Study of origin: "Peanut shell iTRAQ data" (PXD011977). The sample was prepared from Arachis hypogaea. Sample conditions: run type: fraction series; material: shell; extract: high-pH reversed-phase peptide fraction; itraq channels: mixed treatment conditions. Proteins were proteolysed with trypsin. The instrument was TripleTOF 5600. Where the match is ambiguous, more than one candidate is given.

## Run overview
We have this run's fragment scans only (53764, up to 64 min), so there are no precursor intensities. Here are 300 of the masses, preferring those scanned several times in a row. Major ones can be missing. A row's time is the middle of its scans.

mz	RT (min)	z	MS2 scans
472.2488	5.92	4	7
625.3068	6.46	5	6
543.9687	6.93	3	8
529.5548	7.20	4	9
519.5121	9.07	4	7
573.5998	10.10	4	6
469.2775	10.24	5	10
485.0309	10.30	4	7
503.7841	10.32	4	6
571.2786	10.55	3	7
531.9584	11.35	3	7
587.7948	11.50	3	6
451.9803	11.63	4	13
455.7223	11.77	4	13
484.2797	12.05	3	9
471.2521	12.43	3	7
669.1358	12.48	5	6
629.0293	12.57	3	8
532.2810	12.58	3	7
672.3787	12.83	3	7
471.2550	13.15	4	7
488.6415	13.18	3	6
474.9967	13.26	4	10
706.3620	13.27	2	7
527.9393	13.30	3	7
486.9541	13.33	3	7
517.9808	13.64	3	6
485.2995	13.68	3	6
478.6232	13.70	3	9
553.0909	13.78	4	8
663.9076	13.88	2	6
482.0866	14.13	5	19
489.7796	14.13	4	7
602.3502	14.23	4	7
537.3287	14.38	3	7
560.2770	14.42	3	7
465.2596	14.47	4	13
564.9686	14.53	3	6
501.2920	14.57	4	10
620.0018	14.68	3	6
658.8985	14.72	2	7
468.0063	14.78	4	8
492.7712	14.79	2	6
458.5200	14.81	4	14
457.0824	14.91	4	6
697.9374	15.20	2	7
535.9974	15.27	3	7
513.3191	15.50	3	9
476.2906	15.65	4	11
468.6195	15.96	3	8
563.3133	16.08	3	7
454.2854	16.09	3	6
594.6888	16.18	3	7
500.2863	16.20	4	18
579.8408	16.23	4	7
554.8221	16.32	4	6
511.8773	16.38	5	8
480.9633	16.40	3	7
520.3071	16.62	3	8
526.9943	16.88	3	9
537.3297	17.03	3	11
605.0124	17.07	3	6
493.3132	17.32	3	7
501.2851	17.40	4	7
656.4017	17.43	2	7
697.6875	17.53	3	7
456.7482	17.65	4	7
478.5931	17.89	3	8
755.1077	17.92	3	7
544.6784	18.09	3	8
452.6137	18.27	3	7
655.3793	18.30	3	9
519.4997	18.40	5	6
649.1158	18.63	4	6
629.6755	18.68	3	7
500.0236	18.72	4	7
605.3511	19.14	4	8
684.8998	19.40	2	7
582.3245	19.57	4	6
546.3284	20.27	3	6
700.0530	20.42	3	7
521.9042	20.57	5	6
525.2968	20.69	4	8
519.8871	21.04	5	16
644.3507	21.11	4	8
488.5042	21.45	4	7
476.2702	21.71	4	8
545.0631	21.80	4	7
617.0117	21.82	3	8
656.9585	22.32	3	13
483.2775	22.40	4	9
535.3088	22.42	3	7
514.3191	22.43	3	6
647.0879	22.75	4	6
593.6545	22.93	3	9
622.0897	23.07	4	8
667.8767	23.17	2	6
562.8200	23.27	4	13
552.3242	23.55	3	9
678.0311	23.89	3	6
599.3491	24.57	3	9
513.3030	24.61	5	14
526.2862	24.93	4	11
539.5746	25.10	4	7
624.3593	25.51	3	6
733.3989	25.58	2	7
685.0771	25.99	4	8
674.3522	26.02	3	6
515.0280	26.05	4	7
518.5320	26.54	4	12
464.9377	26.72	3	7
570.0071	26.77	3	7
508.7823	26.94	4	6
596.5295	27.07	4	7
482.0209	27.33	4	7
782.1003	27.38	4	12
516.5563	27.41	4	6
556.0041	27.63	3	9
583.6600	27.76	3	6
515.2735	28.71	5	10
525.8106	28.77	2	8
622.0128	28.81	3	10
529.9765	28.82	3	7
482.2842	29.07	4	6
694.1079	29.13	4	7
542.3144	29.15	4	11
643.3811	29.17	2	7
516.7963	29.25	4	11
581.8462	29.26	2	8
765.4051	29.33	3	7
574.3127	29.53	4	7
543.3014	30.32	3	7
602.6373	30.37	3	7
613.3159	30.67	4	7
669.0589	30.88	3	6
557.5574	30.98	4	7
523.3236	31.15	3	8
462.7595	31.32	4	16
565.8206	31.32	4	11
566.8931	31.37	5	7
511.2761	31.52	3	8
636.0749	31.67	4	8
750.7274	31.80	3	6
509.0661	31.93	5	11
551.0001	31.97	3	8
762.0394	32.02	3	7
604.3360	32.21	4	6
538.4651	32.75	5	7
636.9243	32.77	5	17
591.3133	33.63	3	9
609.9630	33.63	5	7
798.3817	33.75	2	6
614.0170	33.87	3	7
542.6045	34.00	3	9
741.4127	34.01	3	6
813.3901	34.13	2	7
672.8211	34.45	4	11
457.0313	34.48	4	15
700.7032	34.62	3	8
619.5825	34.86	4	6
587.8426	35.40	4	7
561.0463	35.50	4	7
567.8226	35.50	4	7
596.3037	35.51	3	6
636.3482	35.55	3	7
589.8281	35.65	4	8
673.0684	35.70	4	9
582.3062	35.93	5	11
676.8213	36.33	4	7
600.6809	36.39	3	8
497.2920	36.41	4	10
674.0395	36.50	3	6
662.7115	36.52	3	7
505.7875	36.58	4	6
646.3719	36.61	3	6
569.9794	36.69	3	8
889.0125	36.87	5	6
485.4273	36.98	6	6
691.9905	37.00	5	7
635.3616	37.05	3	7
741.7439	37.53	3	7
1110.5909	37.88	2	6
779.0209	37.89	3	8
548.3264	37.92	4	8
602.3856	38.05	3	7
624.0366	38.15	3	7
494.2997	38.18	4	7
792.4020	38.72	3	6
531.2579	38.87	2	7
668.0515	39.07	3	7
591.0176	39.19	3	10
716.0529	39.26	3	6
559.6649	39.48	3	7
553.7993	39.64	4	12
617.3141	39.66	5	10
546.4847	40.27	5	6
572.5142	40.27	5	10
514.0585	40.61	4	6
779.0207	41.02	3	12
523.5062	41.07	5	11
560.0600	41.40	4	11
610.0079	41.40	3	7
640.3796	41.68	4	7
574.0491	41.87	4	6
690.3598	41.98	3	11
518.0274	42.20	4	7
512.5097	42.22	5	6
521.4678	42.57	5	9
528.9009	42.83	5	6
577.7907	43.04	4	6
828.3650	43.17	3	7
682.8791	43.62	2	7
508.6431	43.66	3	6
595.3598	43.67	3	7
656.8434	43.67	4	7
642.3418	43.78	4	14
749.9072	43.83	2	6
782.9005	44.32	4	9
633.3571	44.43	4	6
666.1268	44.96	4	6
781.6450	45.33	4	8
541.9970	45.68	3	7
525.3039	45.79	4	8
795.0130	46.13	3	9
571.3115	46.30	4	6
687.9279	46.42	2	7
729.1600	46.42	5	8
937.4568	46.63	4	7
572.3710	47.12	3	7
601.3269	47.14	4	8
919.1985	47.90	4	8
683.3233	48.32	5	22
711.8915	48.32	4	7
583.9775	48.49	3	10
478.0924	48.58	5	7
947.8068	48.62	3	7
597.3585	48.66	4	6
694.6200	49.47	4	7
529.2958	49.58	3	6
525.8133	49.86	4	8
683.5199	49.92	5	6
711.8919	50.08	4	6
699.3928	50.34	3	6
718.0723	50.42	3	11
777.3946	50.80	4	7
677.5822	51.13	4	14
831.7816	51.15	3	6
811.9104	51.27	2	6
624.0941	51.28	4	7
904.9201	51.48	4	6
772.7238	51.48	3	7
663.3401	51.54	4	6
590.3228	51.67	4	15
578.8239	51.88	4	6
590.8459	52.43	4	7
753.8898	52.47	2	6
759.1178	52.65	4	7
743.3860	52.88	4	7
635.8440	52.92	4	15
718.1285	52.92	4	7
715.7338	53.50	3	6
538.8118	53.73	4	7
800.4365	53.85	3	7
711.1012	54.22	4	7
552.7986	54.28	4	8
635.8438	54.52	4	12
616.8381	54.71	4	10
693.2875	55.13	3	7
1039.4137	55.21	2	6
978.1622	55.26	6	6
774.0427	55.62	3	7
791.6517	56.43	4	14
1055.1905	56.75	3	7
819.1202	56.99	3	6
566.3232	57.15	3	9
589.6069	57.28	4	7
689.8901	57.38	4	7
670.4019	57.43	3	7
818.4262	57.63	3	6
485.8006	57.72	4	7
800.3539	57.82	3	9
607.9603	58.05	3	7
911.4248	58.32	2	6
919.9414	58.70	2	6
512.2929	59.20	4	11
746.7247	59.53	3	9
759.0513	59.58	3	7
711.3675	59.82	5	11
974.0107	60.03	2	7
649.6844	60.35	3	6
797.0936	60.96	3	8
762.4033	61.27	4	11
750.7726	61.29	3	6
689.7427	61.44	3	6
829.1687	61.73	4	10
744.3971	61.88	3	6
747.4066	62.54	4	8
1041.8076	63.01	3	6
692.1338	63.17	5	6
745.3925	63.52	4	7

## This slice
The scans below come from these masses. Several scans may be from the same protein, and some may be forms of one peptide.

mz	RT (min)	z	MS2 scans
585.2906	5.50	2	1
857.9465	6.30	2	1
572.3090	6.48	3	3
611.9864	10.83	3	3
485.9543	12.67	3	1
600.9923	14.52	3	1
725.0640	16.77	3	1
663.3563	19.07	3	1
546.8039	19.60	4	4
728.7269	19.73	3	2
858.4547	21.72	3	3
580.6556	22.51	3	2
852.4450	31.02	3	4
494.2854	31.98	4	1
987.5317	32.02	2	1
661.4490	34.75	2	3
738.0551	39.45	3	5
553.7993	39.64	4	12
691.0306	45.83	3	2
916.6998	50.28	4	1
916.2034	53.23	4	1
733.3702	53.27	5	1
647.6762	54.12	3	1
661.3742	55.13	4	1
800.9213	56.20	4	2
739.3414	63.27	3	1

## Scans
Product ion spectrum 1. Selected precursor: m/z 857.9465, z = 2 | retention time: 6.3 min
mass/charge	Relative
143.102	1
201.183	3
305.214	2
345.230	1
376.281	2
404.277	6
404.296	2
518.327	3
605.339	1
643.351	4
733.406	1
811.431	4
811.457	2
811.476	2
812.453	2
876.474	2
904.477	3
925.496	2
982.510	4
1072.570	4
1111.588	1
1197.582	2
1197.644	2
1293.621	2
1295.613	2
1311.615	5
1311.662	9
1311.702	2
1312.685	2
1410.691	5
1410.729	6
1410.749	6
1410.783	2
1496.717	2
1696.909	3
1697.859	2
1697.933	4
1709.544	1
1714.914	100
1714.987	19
Candidates, best first:
1. [+304.2054]-VNSQGNPAPNSLGR - 99%
Source protein: Legume lectin domain-containing protein (Ahy_B09g098981, A0A444XSK8)
Labelled peaks: 305.214 intact tag | 345.230 y3 | 376.281 a1 | 404.277 b1 | 518.327 b2 | 643.351 y6 | 733.406 b4 | 811.431 y8 | 904.477 b6 | 925.496 y9 | 982.510 y10 | 1072.570 b8 | 1197.582 y12 | 1293.621 y13-H2O | 1311.662 y13 | 1714.914 parent

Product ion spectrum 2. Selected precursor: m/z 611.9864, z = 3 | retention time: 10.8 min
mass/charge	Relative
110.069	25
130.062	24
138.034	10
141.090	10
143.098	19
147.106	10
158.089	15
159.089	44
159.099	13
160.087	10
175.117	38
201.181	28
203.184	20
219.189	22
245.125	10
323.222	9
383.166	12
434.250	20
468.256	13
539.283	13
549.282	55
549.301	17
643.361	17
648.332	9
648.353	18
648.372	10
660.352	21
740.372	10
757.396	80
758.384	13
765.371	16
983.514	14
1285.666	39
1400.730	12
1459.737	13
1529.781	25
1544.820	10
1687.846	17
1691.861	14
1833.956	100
Candidates, best first:
1. [+304.2054]-EDVWSRPGGGGGISR - 99%
Source protein: coproporphyrinogen oxidase (Ahy_B07g088937, A0A444YFW7)
Labelled peaks: 159.089 immonium W | 175.117 y1 | 245.125 y2-NH3 | 383.166 int PGGGGG | 434.250 b1 | 539.283 b6 2+ | 549.282 b2 | 648.353 b3 | 660.352 y8 | 740.372 y9-NH3 | 757.396 y9 | 983.514 y11-NH3 | 1285.666 y13 | 1400.730 y14 | 1459.737 b12 | 1833.956 parent

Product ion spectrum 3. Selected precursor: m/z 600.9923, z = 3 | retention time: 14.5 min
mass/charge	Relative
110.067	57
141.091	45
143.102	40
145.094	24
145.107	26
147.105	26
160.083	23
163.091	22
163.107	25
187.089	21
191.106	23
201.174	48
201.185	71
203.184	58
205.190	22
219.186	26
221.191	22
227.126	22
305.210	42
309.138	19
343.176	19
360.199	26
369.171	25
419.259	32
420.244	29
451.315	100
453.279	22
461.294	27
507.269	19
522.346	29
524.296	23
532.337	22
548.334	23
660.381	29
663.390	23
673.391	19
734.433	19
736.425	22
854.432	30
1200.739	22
Candidates, best first: none found

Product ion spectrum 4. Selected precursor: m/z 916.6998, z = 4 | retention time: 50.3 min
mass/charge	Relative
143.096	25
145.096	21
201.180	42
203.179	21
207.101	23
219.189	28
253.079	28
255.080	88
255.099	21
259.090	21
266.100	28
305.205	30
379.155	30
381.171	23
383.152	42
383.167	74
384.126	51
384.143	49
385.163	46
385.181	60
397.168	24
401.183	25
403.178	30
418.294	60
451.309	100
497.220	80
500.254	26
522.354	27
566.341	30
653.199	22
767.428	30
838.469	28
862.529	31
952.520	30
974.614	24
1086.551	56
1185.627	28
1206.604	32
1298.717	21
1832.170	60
Candidates, best first:
1. [+304.2054]-EN[+0.9840]GHMVIVIAEGAGQDLLTEENAQAMNAK[+304.2054] via the M+1 peak - 40%
2. [+304.2054]-EN[+0.9840]GHMVIVIAEGAGQDLLTEEN[+0.9840]AQAMNAK[+304.2054] - 25%
3. [+304.2054]-EN[+0.9840]GHMVIVIAEGAGQ[+0.9840]DLLTEENAQAMNAK[+304.2054] - 10%
4. [+304.2054]-EN[+0.9840]GHMVIVIAEGAGQDLLTEENAQ[+0.9840]AMNAK[+304.2054] - 10%
Source protein: ATP-dependent 6-phosphofructokinase (PFK, A0A445BU22)
Labelled peaks for the first candidate: 451.309 y1 | 522.354 y2 | 767.428 y4 | 838.469 y5 | 1086.551 b7 | 1185.627 b8 | 1298.717 b9

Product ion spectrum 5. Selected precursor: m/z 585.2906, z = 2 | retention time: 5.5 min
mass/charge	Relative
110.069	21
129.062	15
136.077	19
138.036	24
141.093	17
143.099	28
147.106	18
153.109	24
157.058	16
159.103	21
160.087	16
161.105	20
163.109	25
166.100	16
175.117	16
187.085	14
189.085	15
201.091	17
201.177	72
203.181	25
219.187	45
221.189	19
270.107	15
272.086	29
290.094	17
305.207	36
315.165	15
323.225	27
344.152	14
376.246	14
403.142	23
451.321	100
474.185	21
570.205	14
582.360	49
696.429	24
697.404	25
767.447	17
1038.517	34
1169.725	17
Candidates, best first:
1. [+42.0106]-ASSDANMK[+304.2054] - 75%
2. another sequence or form - 25%
Source protein: ATP-dependent 6-phosphofructokinase (PFK, A0A445BU22), if the peptide is right
Labelled peaks: 270.107 b3-H2O | 403.142 b4 | 451.321 y1 | 474.185 b5 | 582.360 y2 | 767.447 y4 | 1038.517 y7-H2O

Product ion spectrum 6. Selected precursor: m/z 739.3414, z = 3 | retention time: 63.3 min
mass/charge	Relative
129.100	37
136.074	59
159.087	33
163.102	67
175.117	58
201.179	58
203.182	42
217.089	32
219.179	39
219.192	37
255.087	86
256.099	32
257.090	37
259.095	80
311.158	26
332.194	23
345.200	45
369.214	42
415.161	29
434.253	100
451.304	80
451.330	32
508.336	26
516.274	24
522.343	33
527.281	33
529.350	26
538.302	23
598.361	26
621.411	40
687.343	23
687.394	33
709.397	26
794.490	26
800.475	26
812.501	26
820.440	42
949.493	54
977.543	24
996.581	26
Candidates, best first: unknown

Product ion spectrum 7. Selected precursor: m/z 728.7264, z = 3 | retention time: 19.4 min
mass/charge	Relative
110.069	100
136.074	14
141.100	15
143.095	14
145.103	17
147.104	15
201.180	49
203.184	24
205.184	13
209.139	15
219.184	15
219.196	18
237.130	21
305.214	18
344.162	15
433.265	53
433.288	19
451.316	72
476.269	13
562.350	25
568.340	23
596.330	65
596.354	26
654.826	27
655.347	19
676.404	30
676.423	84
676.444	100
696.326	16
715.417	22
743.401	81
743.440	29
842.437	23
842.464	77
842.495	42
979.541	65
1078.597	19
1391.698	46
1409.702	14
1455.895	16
Candidates, best first:
1. [+304.2054]-QYFVHVDDTVPQK[+304.2054] - 99%
Source protein: ATP-dependent 6-phosphofructokinase (PFK, A0A445BU22)
Labelled peaks: 110.069 immonium H | 136.074 immonium Y | 433.265 b1 | 451.316 y1 | 562.350 y2-NH3 | 568.340 a2 | 596.330 b2 | 654.826 b8 2+ | 676.423 y3 | 715.417 a3 | 743.401 b3 | 842.464 b4 | 979.541 b5 | 1078.597 b6 | 1391.698 b9-H2O | 1409.702 b9

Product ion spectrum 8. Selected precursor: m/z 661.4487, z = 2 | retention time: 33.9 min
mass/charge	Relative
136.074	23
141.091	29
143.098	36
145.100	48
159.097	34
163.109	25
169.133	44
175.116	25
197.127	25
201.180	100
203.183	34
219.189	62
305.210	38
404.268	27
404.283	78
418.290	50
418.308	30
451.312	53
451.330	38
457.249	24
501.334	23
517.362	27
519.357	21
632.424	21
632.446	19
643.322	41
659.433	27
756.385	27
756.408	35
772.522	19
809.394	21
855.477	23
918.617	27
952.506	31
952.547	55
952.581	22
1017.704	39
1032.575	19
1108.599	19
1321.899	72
Candidates, best first:
1. [+304.2054]-VLAALVK[+304.2054] - 98%
Source protein: TauD/TfdA-like domain-containing protein (Ahy_B08g094426, A0A444Y958)
Labelled peaks: 305.210 intact tag | 404.283 b1 | 451.312 y1 | 517.362 b2 | 659.433 b4 | 772.522 b5 | 918.617 y6 | 1321.899 parent

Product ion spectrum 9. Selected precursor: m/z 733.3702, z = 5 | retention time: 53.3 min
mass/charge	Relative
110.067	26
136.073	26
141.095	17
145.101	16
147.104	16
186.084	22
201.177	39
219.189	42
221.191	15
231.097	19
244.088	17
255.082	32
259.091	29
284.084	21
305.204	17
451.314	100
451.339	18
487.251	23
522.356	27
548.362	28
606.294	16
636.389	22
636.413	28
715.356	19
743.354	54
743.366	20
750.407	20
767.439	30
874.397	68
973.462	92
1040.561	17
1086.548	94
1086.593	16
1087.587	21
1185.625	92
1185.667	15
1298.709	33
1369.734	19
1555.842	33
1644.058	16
Candidates, best first:
1. [+304.2054]-EN[+0.9840]GHMVIVIAEGAGQDLLTEENAQAMNAK[+304.2054] - 85%
2. another sequence or form - 15%
Source protein: ATP-dependent 6-phosphofructokinase (PFK, A0A445BU22)
Labelled peaks: 231.097 int TE | 259.091 int EE | 451.314 y1 | 522.356 y2 | 606.294 b3 | 636.389 y3 | 743.366 b4 | 750.407 y4-NH3 | 767.439 y4 | 874.397 b5 | 973.462 b6 | 1086.548 b7 | 1185.625 b8 | 1298.709 b9 | 1369.734 b10

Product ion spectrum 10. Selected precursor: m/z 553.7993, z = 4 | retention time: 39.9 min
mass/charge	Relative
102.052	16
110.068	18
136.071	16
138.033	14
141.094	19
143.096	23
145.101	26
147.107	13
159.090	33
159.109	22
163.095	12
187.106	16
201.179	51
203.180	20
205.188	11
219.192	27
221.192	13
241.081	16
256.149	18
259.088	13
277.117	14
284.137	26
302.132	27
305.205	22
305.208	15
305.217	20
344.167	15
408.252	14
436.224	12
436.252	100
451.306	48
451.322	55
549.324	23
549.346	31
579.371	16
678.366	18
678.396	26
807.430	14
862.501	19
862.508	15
Candidates, best first:
1. [+304.2054]-MLEEESVDLPWQK[+304.2054] - 99%
Source protein: TauD/TfdA-like domain-containing protein (Ahy_B08g094426, A0A444Y958)
Labelled peaks: 159.090 immonium W | 408.252 a1 | 436.252 b1 | 451.322 y1 | 549.346 b2 | 579.371 y2 | 807.430 b4 | 862.508 y4

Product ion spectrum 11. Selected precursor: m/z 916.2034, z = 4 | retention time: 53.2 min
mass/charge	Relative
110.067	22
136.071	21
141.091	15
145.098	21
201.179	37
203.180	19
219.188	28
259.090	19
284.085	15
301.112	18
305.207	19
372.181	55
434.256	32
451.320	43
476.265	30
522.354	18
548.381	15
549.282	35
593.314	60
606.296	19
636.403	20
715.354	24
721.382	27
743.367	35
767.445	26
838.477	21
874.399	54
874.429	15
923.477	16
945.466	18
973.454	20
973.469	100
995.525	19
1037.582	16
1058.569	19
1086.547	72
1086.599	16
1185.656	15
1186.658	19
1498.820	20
Compared with scan 9, this peptide measures about 1.03 Da lighter. Shared peaks include scan 9's y1, y2, y3 and y4.
Candidates, best first:
1. [+304.2054]-ENGHMVIVIAEGAGQDLLTEENAQAMNAK[+304.2054] - 90%
Source protein: ATP-dependent 6-phosphofructokinase (PFK, A0A445BU22)
Labelled peaks: 434.256 b1 | 451.320 y1 | 522.354 y2 | 636.403 y3 | 767.445 y4 | 838.477 y5 | 1037.582 y7

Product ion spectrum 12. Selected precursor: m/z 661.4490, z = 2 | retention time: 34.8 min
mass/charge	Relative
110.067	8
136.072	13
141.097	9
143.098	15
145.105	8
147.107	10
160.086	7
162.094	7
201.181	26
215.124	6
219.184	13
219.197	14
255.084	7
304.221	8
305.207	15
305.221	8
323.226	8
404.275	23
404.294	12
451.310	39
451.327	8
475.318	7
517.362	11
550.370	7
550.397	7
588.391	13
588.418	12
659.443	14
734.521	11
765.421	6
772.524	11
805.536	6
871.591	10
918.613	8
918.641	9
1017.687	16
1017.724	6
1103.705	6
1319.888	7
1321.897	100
The same precursor as scan 8. Recurring here: scan 8's b1, b2, b4, b5 and y1.
Candidates, best first:
1. [+304.2054]-VLAALVK[+304.2054] - 99%
Source protein: TauD/TfdA-like domain-containing protein (Ahy_B08g094426, A0A444Y958)
Labelled peaks: 404.275 b1 | 451.310 y1 | 517.362 b2 | 550.397 y2 | 588.391 b3 | 659.443 b4 | 734.521 y4 | 772.524 b5 | 805.536 y5 | 871.591 b6 | 918.641 y6 | 1321.897 parent

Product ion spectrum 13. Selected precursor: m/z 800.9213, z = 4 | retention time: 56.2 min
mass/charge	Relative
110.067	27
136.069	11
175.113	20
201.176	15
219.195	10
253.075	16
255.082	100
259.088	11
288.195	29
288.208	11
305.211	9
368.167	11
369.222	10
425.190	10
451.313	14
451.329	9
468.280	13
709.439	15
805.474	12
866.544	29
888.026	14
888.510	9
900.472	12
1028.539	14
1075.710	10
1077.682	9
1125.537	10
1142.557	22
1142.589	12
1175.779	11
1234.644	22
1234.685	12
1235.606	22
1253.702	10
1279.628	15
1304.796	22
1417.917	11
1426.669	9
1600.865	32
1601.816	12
Candidates, best first:
1. [+304.2054]-K[+304.2054]EPLVELIEDFHNQYQSLYAR - 90%
Source protein: NAB domain-containing protein (Ahy_A03g012801, A0A445DUA0)
Labelled peaks: 305.211 intact tag | 709.439 b7 2+ | 866.544 b2 | 888.026 b10 2+ | 900.472 y7 | 1125.537 y9-NH3 | 1142.557 y9 | 1175.779 b5 | 1279.628 y10 | 1304.796 b6 | 1426.669 y11 | 1600.865 parent 2+

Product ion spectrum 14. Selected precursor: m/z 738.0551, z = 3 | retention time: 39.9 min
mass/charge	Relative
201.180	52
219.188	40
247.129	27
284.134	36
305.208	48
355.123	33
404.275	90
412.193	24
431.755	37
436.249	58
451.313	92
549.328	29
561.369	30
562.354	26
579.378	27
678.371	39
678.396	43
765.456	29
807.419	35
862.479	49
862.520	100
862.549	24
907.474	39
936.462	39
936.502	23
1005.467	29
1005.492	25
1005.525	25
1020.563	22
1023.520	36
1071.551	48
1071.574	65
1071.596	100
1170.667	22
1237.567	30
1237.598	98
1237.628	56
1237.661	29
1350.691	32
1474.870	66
The same neutral mass as scan 10, in a different charge state and at about the same time. Recurring here: scan 10's b1, b4, y1, y2 and y4.
Candidates, best first:
1. [+304.2054]-MLEEESVDLPWQK[+304.2054] - 99%
Source protein: TauD/TfdA-like domain-containing protein (Ahy_B08g094426, A0A444Y958)
Labelled peaks: 412.193 int PWQ | 431.755 y4 2+ | 436.249 b1 | 451.313 y1 | 549.328 b2 | 562.354 y2-NH3 | 579.378 y2 | 678.371 b3 | 765.456 y3 | 807.419 b4 | 862.520 y4 | 936.462 b5 | 1005.492 b6-H2O | 1237.598 b8 | 1350.691 b9

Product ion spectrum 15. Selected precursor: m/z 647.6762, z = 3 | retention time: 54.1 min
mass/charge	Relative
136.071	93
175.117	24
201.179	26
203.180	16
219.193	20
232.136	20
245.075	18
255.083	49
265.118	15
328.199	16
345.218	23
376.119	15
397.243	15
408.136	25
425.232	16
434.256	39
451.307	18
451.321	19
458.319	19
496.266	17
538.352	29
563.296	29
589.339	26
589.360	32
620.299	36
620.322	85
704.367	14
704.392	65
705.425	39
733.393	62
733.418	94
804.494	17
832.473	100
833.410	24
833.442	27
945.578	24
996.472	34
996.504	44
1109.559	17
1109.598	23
Candidates, best first:
1. [+304.2054]-EEGLVLYEDMILGR - 99%
Source protein: Pyruvate dehydrogenase E1 component subunit alpha (Ahy_A02g009653, A0A445EHL8)
Labelled peaks: 136.071 immonium Y | 175.117 y1 | 232.136 y2 | 328.199 y3-NH3 | 345.218 y3 | 408.136 int YED | 434.256 b1 | 563.296 b2 | 589.339 y5 | 620.322 b3 | 704.367 y6 | 733.393 b4 | 832.473 b5 | 833.410 y7 | 996.472 y8 | 1109.559 y9

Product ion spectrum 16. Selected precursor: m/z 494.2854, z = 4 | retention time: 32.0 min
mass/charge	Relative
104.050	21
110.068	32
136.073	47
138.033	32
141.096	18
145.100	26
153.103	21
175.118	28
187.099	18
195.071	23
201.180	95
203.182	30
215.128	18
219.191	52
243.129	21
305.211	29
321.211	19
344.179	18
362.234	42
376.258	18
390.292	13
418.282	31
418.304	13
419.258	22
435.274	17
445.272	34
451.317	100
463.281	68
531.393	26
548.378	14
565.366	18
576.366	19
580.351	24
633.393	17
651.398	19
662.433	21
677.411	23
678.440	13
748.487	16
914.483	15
Candidates, best first:
1. [+304.2054]-GTITALETTMAEK[+304.2054] - 99%
Source protein: NAB domain-containing protein (Ahy_A03g012801, A0A445DUA0)
Labelled peaks: 305.211 intact tag | 344.179 int LET | 362.234 b1 | 445.272 b2-H2O | 451.317 y1 | 463.281 b2 | 576.366 b3 | 633.393 y3-H2O | 651.398 y3 | 677.411 b4

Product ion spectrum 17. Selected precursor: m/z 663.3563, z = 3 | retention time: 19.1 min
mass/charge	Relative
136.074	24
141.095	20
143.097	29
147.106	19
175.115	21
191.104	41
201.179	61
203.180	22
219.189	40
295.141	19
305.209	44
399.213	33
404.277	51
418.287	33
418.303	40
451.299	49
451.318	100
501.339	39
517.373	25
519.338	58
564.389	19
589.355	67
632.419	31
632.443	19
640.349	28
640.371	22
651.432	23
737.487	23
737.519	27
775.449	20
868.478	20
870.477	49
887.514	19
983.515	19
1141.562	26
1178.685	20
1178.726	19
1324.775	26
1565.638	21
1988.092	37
Candidates, best first:
1. [+304.2054]-LTISQASDEVQLSHR - 99%
Source protein: NAB domain-containing protein (Ahy_A03g012801, A0A445DUA0)
Labelled peaks: 191.104 y3-H2O 2+ | 399.213 y3 | 418.303 b1 | 501.339 b2-H2O | 519.338 b2 | 632.419 b3 | 640.349 y5 | 868.478 y7 | 1141.562 y10

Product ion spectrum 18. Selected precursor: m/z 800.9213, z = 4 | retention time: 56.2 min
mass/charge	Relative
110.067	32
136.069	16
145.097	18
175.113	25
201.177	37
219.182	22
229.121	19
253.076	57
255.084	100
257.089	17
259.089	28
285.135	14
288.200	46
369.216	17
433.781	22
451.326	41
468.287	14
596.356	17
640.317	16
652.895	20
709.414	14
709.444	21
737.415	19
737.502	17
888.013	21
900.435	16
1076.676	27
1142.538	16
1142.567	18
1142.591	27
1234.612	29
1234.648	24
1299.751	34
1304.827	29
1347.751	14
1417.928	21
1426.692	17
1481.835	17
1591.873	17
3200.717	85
Same precursor as scan 13 and at about the same time. Recurring here: that scan's b7 2+, b10 2+, y9 and y11.
Candidates, best first:
1. [+304.2054]-K[+304.2054]EPLVELIEDFHNQYQSLYAR - 90%
Source protein: NAB domain-containing protein (Ahy_A03g012801, A0A445DUA0)
Labelled peaks: 433.781 b2 2+ | 640.317 y10 2+ | 652.895 b6 2+ | 709.444 b7 2+ | 737.502 b1 | 888.013 b10 2+ | 1076.676 b4 | 1142.567 y9 | 1304.827 b6 | 1426.692 y11 | 3200.717 parent

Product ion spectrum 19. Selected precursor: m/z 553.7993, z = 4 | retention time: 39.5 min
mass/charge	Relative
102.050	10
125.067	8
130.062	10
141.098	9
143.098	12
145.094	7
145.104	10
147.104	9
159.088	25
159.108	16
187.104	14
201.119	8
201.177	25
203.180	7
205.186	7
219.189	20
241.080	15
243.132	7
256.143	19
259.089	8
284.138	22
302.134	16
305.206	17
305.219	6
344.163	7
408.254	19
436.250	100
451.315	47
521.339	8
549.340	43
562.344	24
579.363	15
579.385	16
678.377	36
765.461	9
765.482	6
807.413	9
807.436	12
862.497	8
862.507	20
Same precursor as scan 10 and at about the same time. Shared peaks include scan 10's b1, b2, b4, y1, y2 and y4.
Candidates, best first:
1. [+304.2054]-MLEEESVDLPWQK[+304.2054] - 99%
Source protein: TauD/TfdA-like domain-containing protein (Ahy_B08g094426, A0A444Y958)
Labelled peaks: 243.132 int LE | 256.143 int PW-CO | 284.138 int PW | 302.134 int SVD | 408.254 a1 | 436.250 b1 | 451.315 y1 | 521.339 a2 | 549.340 b2 | 562.344 y2-NH3 | 579.385 y2 | 678.377 b3 | 765.461 y3 | 807.413 b4 | 862.507 y4

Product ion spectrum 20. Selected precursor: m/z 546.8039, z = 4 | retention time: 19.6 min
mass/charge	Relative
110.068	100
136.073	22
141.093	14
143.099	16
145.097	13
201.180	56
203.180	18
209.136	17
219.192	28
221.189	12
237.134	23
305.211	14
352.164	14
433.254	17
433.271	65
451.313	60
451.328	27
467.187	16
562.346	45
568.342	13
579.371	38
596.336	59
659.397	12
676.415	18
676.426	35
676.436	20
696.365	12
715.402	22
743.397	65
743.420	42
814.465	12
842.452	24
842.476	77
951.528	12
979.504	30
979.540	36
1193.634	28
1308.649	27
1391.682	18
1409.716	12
Same neutral mass as scan 7, at another charge and at about the same time. The peaks in common include that scan's b1, b2, b3, b4, b5, b9, y1 and y3.
Candidates, best first:
1. [+304.2054]-QYFVHVDDTVPQK[+304.2054] - 99%
Source protein: ATP-dependent 6-phosphofructokinase (PFK, A0A445BU22)
Labelled peaks: 136.073 immonium Y | 237.134 int VH | 305.211 intact tag | 433.271 b1 | 451.313 y1 | 467.187 int HVDD | 562.346 y2-NH3 | 568.342 a2 | 579.371 y2 | 596.336 b2 | 659.397 y3-NH3 | 676.426 y3 | 715.402 a3 | 743.397 b3 | 842.476 b4 | 979.540 b5 | 1193.634 b7 | 1308.649 b8 | 1391.682 b9-H2O | 1409.716 b9

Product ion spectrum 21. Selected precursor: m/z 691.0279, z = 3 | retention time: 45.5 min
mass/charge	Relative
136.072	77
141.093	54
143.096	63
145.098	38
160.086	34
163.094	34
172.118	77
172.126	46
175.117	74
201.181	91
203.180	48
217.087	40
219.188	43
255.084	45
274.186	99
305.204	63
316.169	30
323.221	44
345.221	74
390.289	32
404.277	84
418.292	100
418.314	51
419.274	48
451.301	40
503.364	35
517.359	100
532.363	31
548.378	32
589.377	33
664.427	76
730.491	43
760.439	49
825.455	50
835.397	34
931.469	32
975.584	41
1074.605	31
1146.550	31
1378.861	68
Candidates, best first:
1. [+304.2054]-LLESQEDFSELSTLR - 60%
2. [+304.2054]-ANEEK[+304.2054]SAATGEEAR - 5%
3. another sequence or form - 35%
Different peptides fit this precursor.
Source protein: starch synthase (Ahy_A03g010462, A0A445DM68), if the peptide is right
Labelled peaks for the first candidate: 175.117 y1 | 418.292 b1 | 589.377 y5

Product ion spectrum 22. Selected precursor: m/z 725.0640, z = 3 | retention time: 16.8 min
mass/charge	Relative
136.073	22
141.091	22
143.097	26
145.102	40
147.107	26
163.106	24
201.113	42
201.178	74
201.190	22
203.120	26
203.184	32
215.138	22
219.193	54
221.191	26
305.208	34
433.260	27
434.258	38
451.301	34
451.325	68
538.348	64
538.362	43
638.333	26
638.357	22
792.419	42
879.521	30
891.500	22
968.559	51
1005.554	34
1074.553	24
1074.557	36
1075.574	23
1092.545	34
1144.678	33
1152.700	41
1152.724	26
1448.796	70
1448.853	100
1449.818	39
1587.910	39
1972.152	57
Candidates, best first:
1. [+304.2054]-QASSGGVNSITDTISK[+304.2054] - 90%
Source protein: FYVE-type domain-containing protein (Ahy_A01g001773, A0A445EPE4)
Labelled peaks: 434.258 y5 2+ | 451.325 y1 | 538.348 y2 | 792.419 b6 | 891.500 b7 | 968.559 y6 | 1074.553 b9-H2O | 1092.545 b9

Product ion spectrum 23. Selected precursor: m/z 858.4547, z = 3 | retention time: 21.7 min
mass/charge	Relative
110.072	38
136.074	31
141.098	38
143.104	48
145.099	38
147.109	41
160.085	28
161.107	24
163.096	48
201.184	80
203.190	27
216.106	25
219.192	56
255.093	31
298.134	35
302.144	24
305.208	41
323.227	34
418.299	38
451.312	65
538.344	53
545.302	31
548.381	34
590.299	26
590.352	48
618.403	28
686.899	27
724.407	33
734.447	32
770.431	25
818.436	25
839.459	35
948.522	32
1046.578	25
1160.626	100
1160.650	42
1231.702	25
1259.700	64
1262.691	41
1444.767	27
Candidates, best first:
1. [+304.2054]-SILTYHDGATVYVDGEPK[+304.2054] - 65%
2. another sequence or form - 35%
Source protein: Uncharacterized protein (Ahy_B09g099268, A0A444XTH0), if the peptide is right
Labelled peaks: 110.072 immonium H | 136.074 immonium Y | 451.312 y1 | 548.381 y2 | 618.403 b3 | 734.447 y4 | 948.522 y6 | 1262.691 b9 | 1444.767 b11-H2O

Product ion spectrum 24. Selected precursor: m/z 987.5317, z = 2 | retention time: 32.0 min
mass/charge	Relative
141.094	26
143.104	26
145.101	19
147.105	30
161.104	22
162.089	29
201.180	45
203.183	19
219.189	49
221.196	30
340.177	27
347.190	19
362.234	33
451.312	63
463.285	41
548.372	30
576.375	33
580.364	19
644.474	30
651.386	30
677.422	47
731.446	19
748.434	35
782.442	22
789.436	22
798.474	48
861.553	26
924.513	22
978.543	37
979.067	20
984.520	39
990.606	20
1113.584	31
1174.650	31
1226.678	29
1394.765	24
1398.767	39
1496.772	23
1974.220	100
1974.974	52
The same neutral mass as scan 16, in a different charge state and at about the same time. Shared peaks include scan 16's b1, b2, b3, b4, y1 and y3.
Candidates, best first:
1. [+304.2054]-GTITALETTMAEK[+304.2054] - 99%
Source protein: NAB domain-containing protein (Ahy_A03g012801, A0A445DUA0)
Labelled peaks: 362.234 b1 | 451.312 y1 | 463.285 b2 | 548.372 a3 | 576.375 b3 | 580.364 y2 | 651.386 y3 | 677.422 b4 | 782.442 y4 | 861.553 b6 | 978.543 parent-H2O 2+ | 979.067 parent-NH3 2+ | 984.520 y6 | 1113.584 y7 | 1174.650 b9-H2O | 1226.678 y8 | 1394.765 b11 | 1398.767 y10

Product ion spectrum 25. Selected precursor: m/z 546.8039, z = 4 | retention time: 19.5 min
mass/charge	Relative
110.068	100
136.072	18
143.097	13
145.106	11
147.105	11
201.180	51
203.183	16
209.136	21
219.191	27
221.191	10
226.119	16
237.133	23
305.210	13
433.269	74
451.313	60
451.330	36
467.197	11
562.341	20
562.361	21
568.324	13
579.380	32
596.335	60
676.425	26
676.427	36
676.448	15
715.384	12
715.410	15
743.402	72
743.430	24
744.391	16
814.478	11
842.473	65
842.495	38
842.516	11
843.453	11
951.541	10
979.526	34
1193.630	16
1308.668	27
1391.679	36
Same precursor as scan 20 and at about the same time. Shared peaks include that scan's b3, b4, b5, b7, b8, y1, y2 and y3.
Candidates, best first:
1. [+304.2054]-QYFVHVDDTVPQK[+304.2054] - 99%
Source protein: ATP-dependent 6-phosphofructokinase (PFK, A0A445BU22)
Labelled peaks: 226.119 int PQ | 237.133 int VH | 305.210 intact tag | 433.269 b1 | 451.313 y1 | 562.341 y2-NH3 | 579.380 y2 | 596.335 b2 | 676.427 y3 | 715.410 a3 | 743.402 b3 | 814.478 a4 | 842.473 b4 | 951.541 a5 | 979.526 b5 | 1193.630 b7 | 1308.668 b8 | 1391.679 b9-H2O

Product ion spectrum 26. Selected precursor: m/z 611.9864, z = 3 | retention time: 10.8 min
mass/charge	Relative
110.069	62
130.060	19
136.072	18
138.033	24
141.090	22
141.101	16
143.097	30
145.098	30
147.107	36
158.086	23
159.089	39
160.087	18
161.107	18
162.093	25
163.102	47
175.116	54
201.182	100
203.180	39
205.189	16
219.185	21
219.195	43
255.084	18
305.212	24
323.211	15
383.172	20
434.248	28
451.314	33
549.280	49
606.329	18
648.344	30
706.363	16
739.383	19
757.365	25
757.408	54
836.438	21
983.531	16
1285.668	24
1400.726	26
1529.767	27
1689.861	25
Same precursor as scan 2 and at about the same time. Recurring here: that scan's b1, b2, b3, y1, y9, y13 and y14.
Candidates, best first:
1. [+304.2054]-EDVWSRPGGGGGISR - 90%
Source protein: coproporphyrinogen oxidase (Ahy_B07g088937, A0A444YFW7)
Labelled peaks: 159.089 immonium W | 175.116 y1 | 305.212 intact tag | 434.248 b1 | 549.280 b2 | 648.344 b3 | 739.383 y9-H2O | 757.408 y9 | 1285.668 y13 | 1400.726 y14

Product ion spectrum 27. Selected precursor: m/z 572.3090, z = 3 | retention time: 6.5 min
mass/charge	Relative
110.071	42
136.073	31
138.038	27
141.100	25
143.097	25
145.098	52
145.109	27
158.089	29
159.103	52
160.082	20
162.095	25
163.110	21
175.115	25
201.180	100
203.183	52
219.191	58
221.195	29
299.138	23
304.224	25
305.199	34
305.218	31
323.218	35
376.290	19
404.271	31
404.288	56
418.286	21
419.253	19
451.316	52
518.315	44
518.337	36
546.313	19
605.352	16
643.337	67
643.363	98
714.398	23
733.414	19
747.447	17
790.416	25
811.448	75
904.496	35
The same neutral mass as scan 1, at another charge and at about the same time. Shared peaks include scan 1's b2, b4, b6, y6 and y8.
Candidates, best first:
1. [+304.2054]-VNSQGNPAPNSLGR - 99%
Source protein: Legume lectin domain-containing protein (Ahy_B09g098981, A0A444XSK8)
Labelled peaks: 299.138 int PNS | 305.218 intact tag | 376.290 a1 | 404.288 b1 | 518.315 b2 | 546.313 y5 | 605.352 b3 | 643.363 y6 | 714.398 y7 | 733.414 b4 | 811.448 y8 | 904.496 b6

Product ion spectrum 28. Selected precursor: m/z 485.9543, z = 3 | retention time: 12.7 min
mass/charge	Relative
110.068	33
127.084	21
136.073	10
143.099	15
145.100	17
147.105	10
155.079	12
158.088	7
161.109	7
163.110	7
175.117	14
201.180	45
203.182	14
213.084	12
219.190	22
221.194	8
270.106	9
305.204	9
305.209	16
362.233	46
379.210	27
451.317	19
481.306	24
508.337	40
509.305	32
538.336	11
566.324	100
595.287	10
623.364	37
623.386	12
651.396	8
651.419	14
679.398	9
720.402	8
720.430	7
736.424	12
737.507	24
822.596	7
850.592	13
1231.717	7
Candidates, best first:
1. [+304.2054]-GFGIGPDGK[+304.2054] - 99%
Source protein: Pyruvate dehydrogenase E1 component subunit alpha (Ahy_A02g009653, A0A445EHL8)
Labelled peaks: 155.079 int GP | 213.084 int PD | 270.106 int GPD | 305.209 intact tag | 362.233 b1 | 451.317 y1 | 481.306 a2 | 508.337 y2 | 509.305 b2 | 538.336 a3 | 566.324 b3 | 623.364 y3 | 679.398 b4 | 720.430 y4 | 736.424 b5

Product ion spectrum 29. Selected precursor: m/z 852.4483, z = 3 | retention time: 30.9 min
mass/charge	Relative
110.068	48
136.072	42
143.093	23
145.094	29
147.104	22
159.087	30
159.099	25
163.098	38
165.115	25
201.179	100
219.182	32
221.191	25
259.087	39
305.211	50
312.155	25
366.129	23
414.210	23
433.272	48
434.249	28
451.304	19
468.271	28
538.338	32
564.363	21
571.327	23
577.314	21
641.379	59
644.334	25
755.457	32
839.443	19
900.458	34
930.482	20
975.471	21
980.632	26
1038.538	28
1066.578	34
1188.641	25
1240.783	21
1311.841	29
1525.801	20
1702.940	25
Candidates, best first: unidentified

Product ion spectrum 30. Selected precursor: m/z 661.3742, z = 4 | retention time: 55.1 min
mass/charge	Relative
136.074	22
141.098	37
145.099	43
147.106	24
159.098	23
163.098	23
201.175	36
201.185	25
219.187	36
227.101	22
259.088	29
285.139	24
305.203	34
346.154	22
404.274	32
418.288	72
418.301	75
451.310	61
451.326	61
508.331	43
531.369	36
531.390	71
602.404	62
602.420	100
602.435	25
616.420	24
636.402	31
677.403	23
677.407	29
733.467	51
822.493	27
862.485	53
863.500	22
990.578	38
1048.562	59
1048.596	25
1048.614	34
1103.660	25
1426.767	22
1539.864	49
Candidates, best first:
1. [+304.2054]-LLAMEQLLIQHPEWQGK[+304.2054] - 99%
Source protein: alpha,alpha-trehalose-phosphate synthase (UDP-forming) (Ahy_A03g010784, A0A445DNG9)
Labelled peaks: 418.301 b1 | 451.326 y1 | 508.331 y2 | 531.390 b2 | 602.420 b3 | 636.402 y3 | 733.467 b4 | 822.493 y4 | 862.485 b5 | 990.578 b6 | 1048.562 y6 | 1103.660 b7 | 1426.767 y9 | 1539.864 y10

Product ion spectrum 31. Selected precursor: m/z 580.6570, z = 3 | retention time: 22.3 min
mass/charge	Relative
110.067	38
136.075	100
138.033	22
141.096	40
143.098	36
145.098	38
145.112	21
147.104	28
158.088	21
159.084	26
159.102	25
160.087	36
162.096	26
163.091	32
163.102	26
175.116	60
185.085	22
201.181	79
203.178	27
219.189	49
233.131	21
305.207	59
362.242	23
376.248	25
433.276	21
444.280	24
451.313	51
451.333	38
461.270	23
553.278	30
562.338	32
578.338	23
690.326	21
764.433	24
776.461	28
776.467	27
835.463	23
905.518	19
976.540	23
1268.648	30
Candidates, best first:
1. [+304.2054]-QSPFLSRALFNR - 55%
2. another sequence or form - 45%
Source protein: Chaperone protein dnaJ 1, mitochondrial (Ahy_B10g104876, A0A444X6L7), if the peptide is right
Labelled peaks: 175.116 y1 | 433.276 b1 | 764.433 b4 | 776.461 y6

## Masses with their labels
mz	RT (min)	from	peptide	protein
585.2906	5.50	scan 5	[+42.0106]-ASSDANMK[+304.2054] (uncertain)	PFK, if the peptide is right
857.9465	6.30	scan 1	[+304.2054]-VNSQGNPAPNSLGR	Legume lectin domain-containing protein (A0A444XSK8)
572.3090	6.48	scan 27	[+304.2054]-VNSQGNPAPNSLGR	Legume lectin domain-containing protein (A0A444XSK8)
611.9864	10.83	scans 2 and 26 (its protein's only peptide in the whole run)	[+304.2054]-EDVWSRPGGGGGISR	coproporphyrinogen oxidase (A0A444YFW7) (rests on one peptide)
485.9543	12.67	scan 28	[+304.2054]-GFGIGPDGK[+304.2054]	Pyruvate dehydrogenase E1 component subunit alpha (A0A445EHL8)
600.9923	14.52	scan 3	unassigned	-
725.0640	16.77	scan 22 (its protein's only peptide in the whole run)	[+304.2054]-QASSGGVNSITDTISK[+304.2054]	FYVE-type domain-containing protein (A0A445EPE4) (rests on one peptide)
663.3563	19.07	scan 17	[+304.2054]-LTISQASDEVQLSHR	NAB domain-containing protein (A0A445DUA0)
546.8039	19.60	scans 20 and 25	[+304.2054]-QYFVHVDDTVPQK[+304.2054]	PFK
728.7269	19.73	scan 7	[+304.2054]-QYFVHVDDTVPQK[+304.2054]	PFK
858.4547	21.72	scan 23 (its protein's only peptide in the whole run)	[+304.2054]-SILTYHDGATVYVDGEPK[+304.2054] (uncertain)	Uncharacterized protein (A0A444XTH0), if the peptide is right (rests on one peptide)
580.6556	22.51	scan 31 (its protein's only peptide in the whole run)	[+304.2054]-QSPFLSRALFNR (uncertain)	Chaperone protein dnaJ 1, mitochondrial (A0A444X6L7), if the peptide is right (rests on one peptide)
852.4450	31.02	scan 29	unassigned	-
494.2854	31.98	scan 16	[+304.2054]-GTITALETTMAEK[+304.2054]	NAB domain-containing protein (A0A445DUA0)
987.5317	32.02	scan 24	[+304.2054]-GTITALETTMAEK[+304.2054]	NAB domain-containing protein (A0A445DUA0)
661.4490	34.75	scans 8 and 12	[+304.2054]-VLAALVK[+304.2054]	TauD/TfdA-like domain-containing protein (A0A444Y958)
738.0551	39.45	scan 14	[+304.2054]-MLEEESVDLPWQK[+304.2054]	TauD/TfdA-like domain-containing protein (A0A444Y958)
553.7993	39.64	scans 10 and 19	[+304.2054]-MLEEESVDLPWQK[+304.2054]	TauD/TfdA-like domain-containing protein (A0A444Y958)
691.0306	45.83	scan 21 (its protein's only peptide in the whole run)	[+304.2054]-LLESQEDFSELSTLR (uncertain)	starch synthase (A0A445DM68), if the peptide is right (rests on one peptide)
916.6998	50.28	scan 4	[+304.2054]-EN[+0.9840]GHMVIVIAEGAGQDLLTEENAQAMNAK[+304.2054] via the M+1 peak (modification uncertain)	PFK
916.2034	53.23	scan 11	[+304.2054]-ENGHMVIVIAEGAGQDLLTEENAQAMNAK[+304.2054]	PFK
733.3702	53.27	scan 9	[+304.2054]-EN[+0.9840]GHMVIVIAEGAGQDLLTEENAQAMNAK[+304.2054]	PFK
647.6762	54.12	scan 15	[+304.2054]-EEGLVLYEDMILGR	Pyruvate dehydrogenase E1 component subunit alpha (A0A445EHL8)
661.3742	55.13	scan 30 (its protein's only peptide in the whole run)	[+304.2054]-LLAMEQLLIQHPEWQGK[+304.2054]	alpha,alpha-trehalose-phosphate synthase (UDP-forming) (A0A445DNG9) (rests on one peptide)
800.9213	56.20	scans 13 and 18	[+304.2054]-K[+304.2054]EPLVELIEDFHNQYQSLYAR	NAB domain-containing protein (A0A445DUA0)
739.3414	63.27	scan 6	unassigned	-

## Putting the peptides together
- Scans 4, 7, 9, 11, 20 and 25: 2 peptides of ATP-dependent 6-phosphofructokinase (PFK, A0A445BU22). These scans cover residues 50-62 and 308-336 of its 514 residues. Scan 5 may belong here too.
- Scans 8, 10, 12, 14 and 19: 2 peptides of TauD/TfdA-like domain-containing protein (Ahy_B08g094426, A0A444Y958). These scans cover residues 273-285 and 309-315 of its 315 residues.
- Scans 13, 16, 17, 18 and 24: 3 peptides of NAB domain-containing protein (Ahy_A03g012801, A0A445DUA0). These scans cover residues 61-81, 488-502 and 875-887 of its 1275 residues.
- Scans 15 and 28: 2 peptides of Pyruvate dehydrogenase E1 component subunit alpha (Ahy_A02g009653, A0A445EHL8). These scans cover residues 2039-2052 and 2363-2371 of its 2386 residues.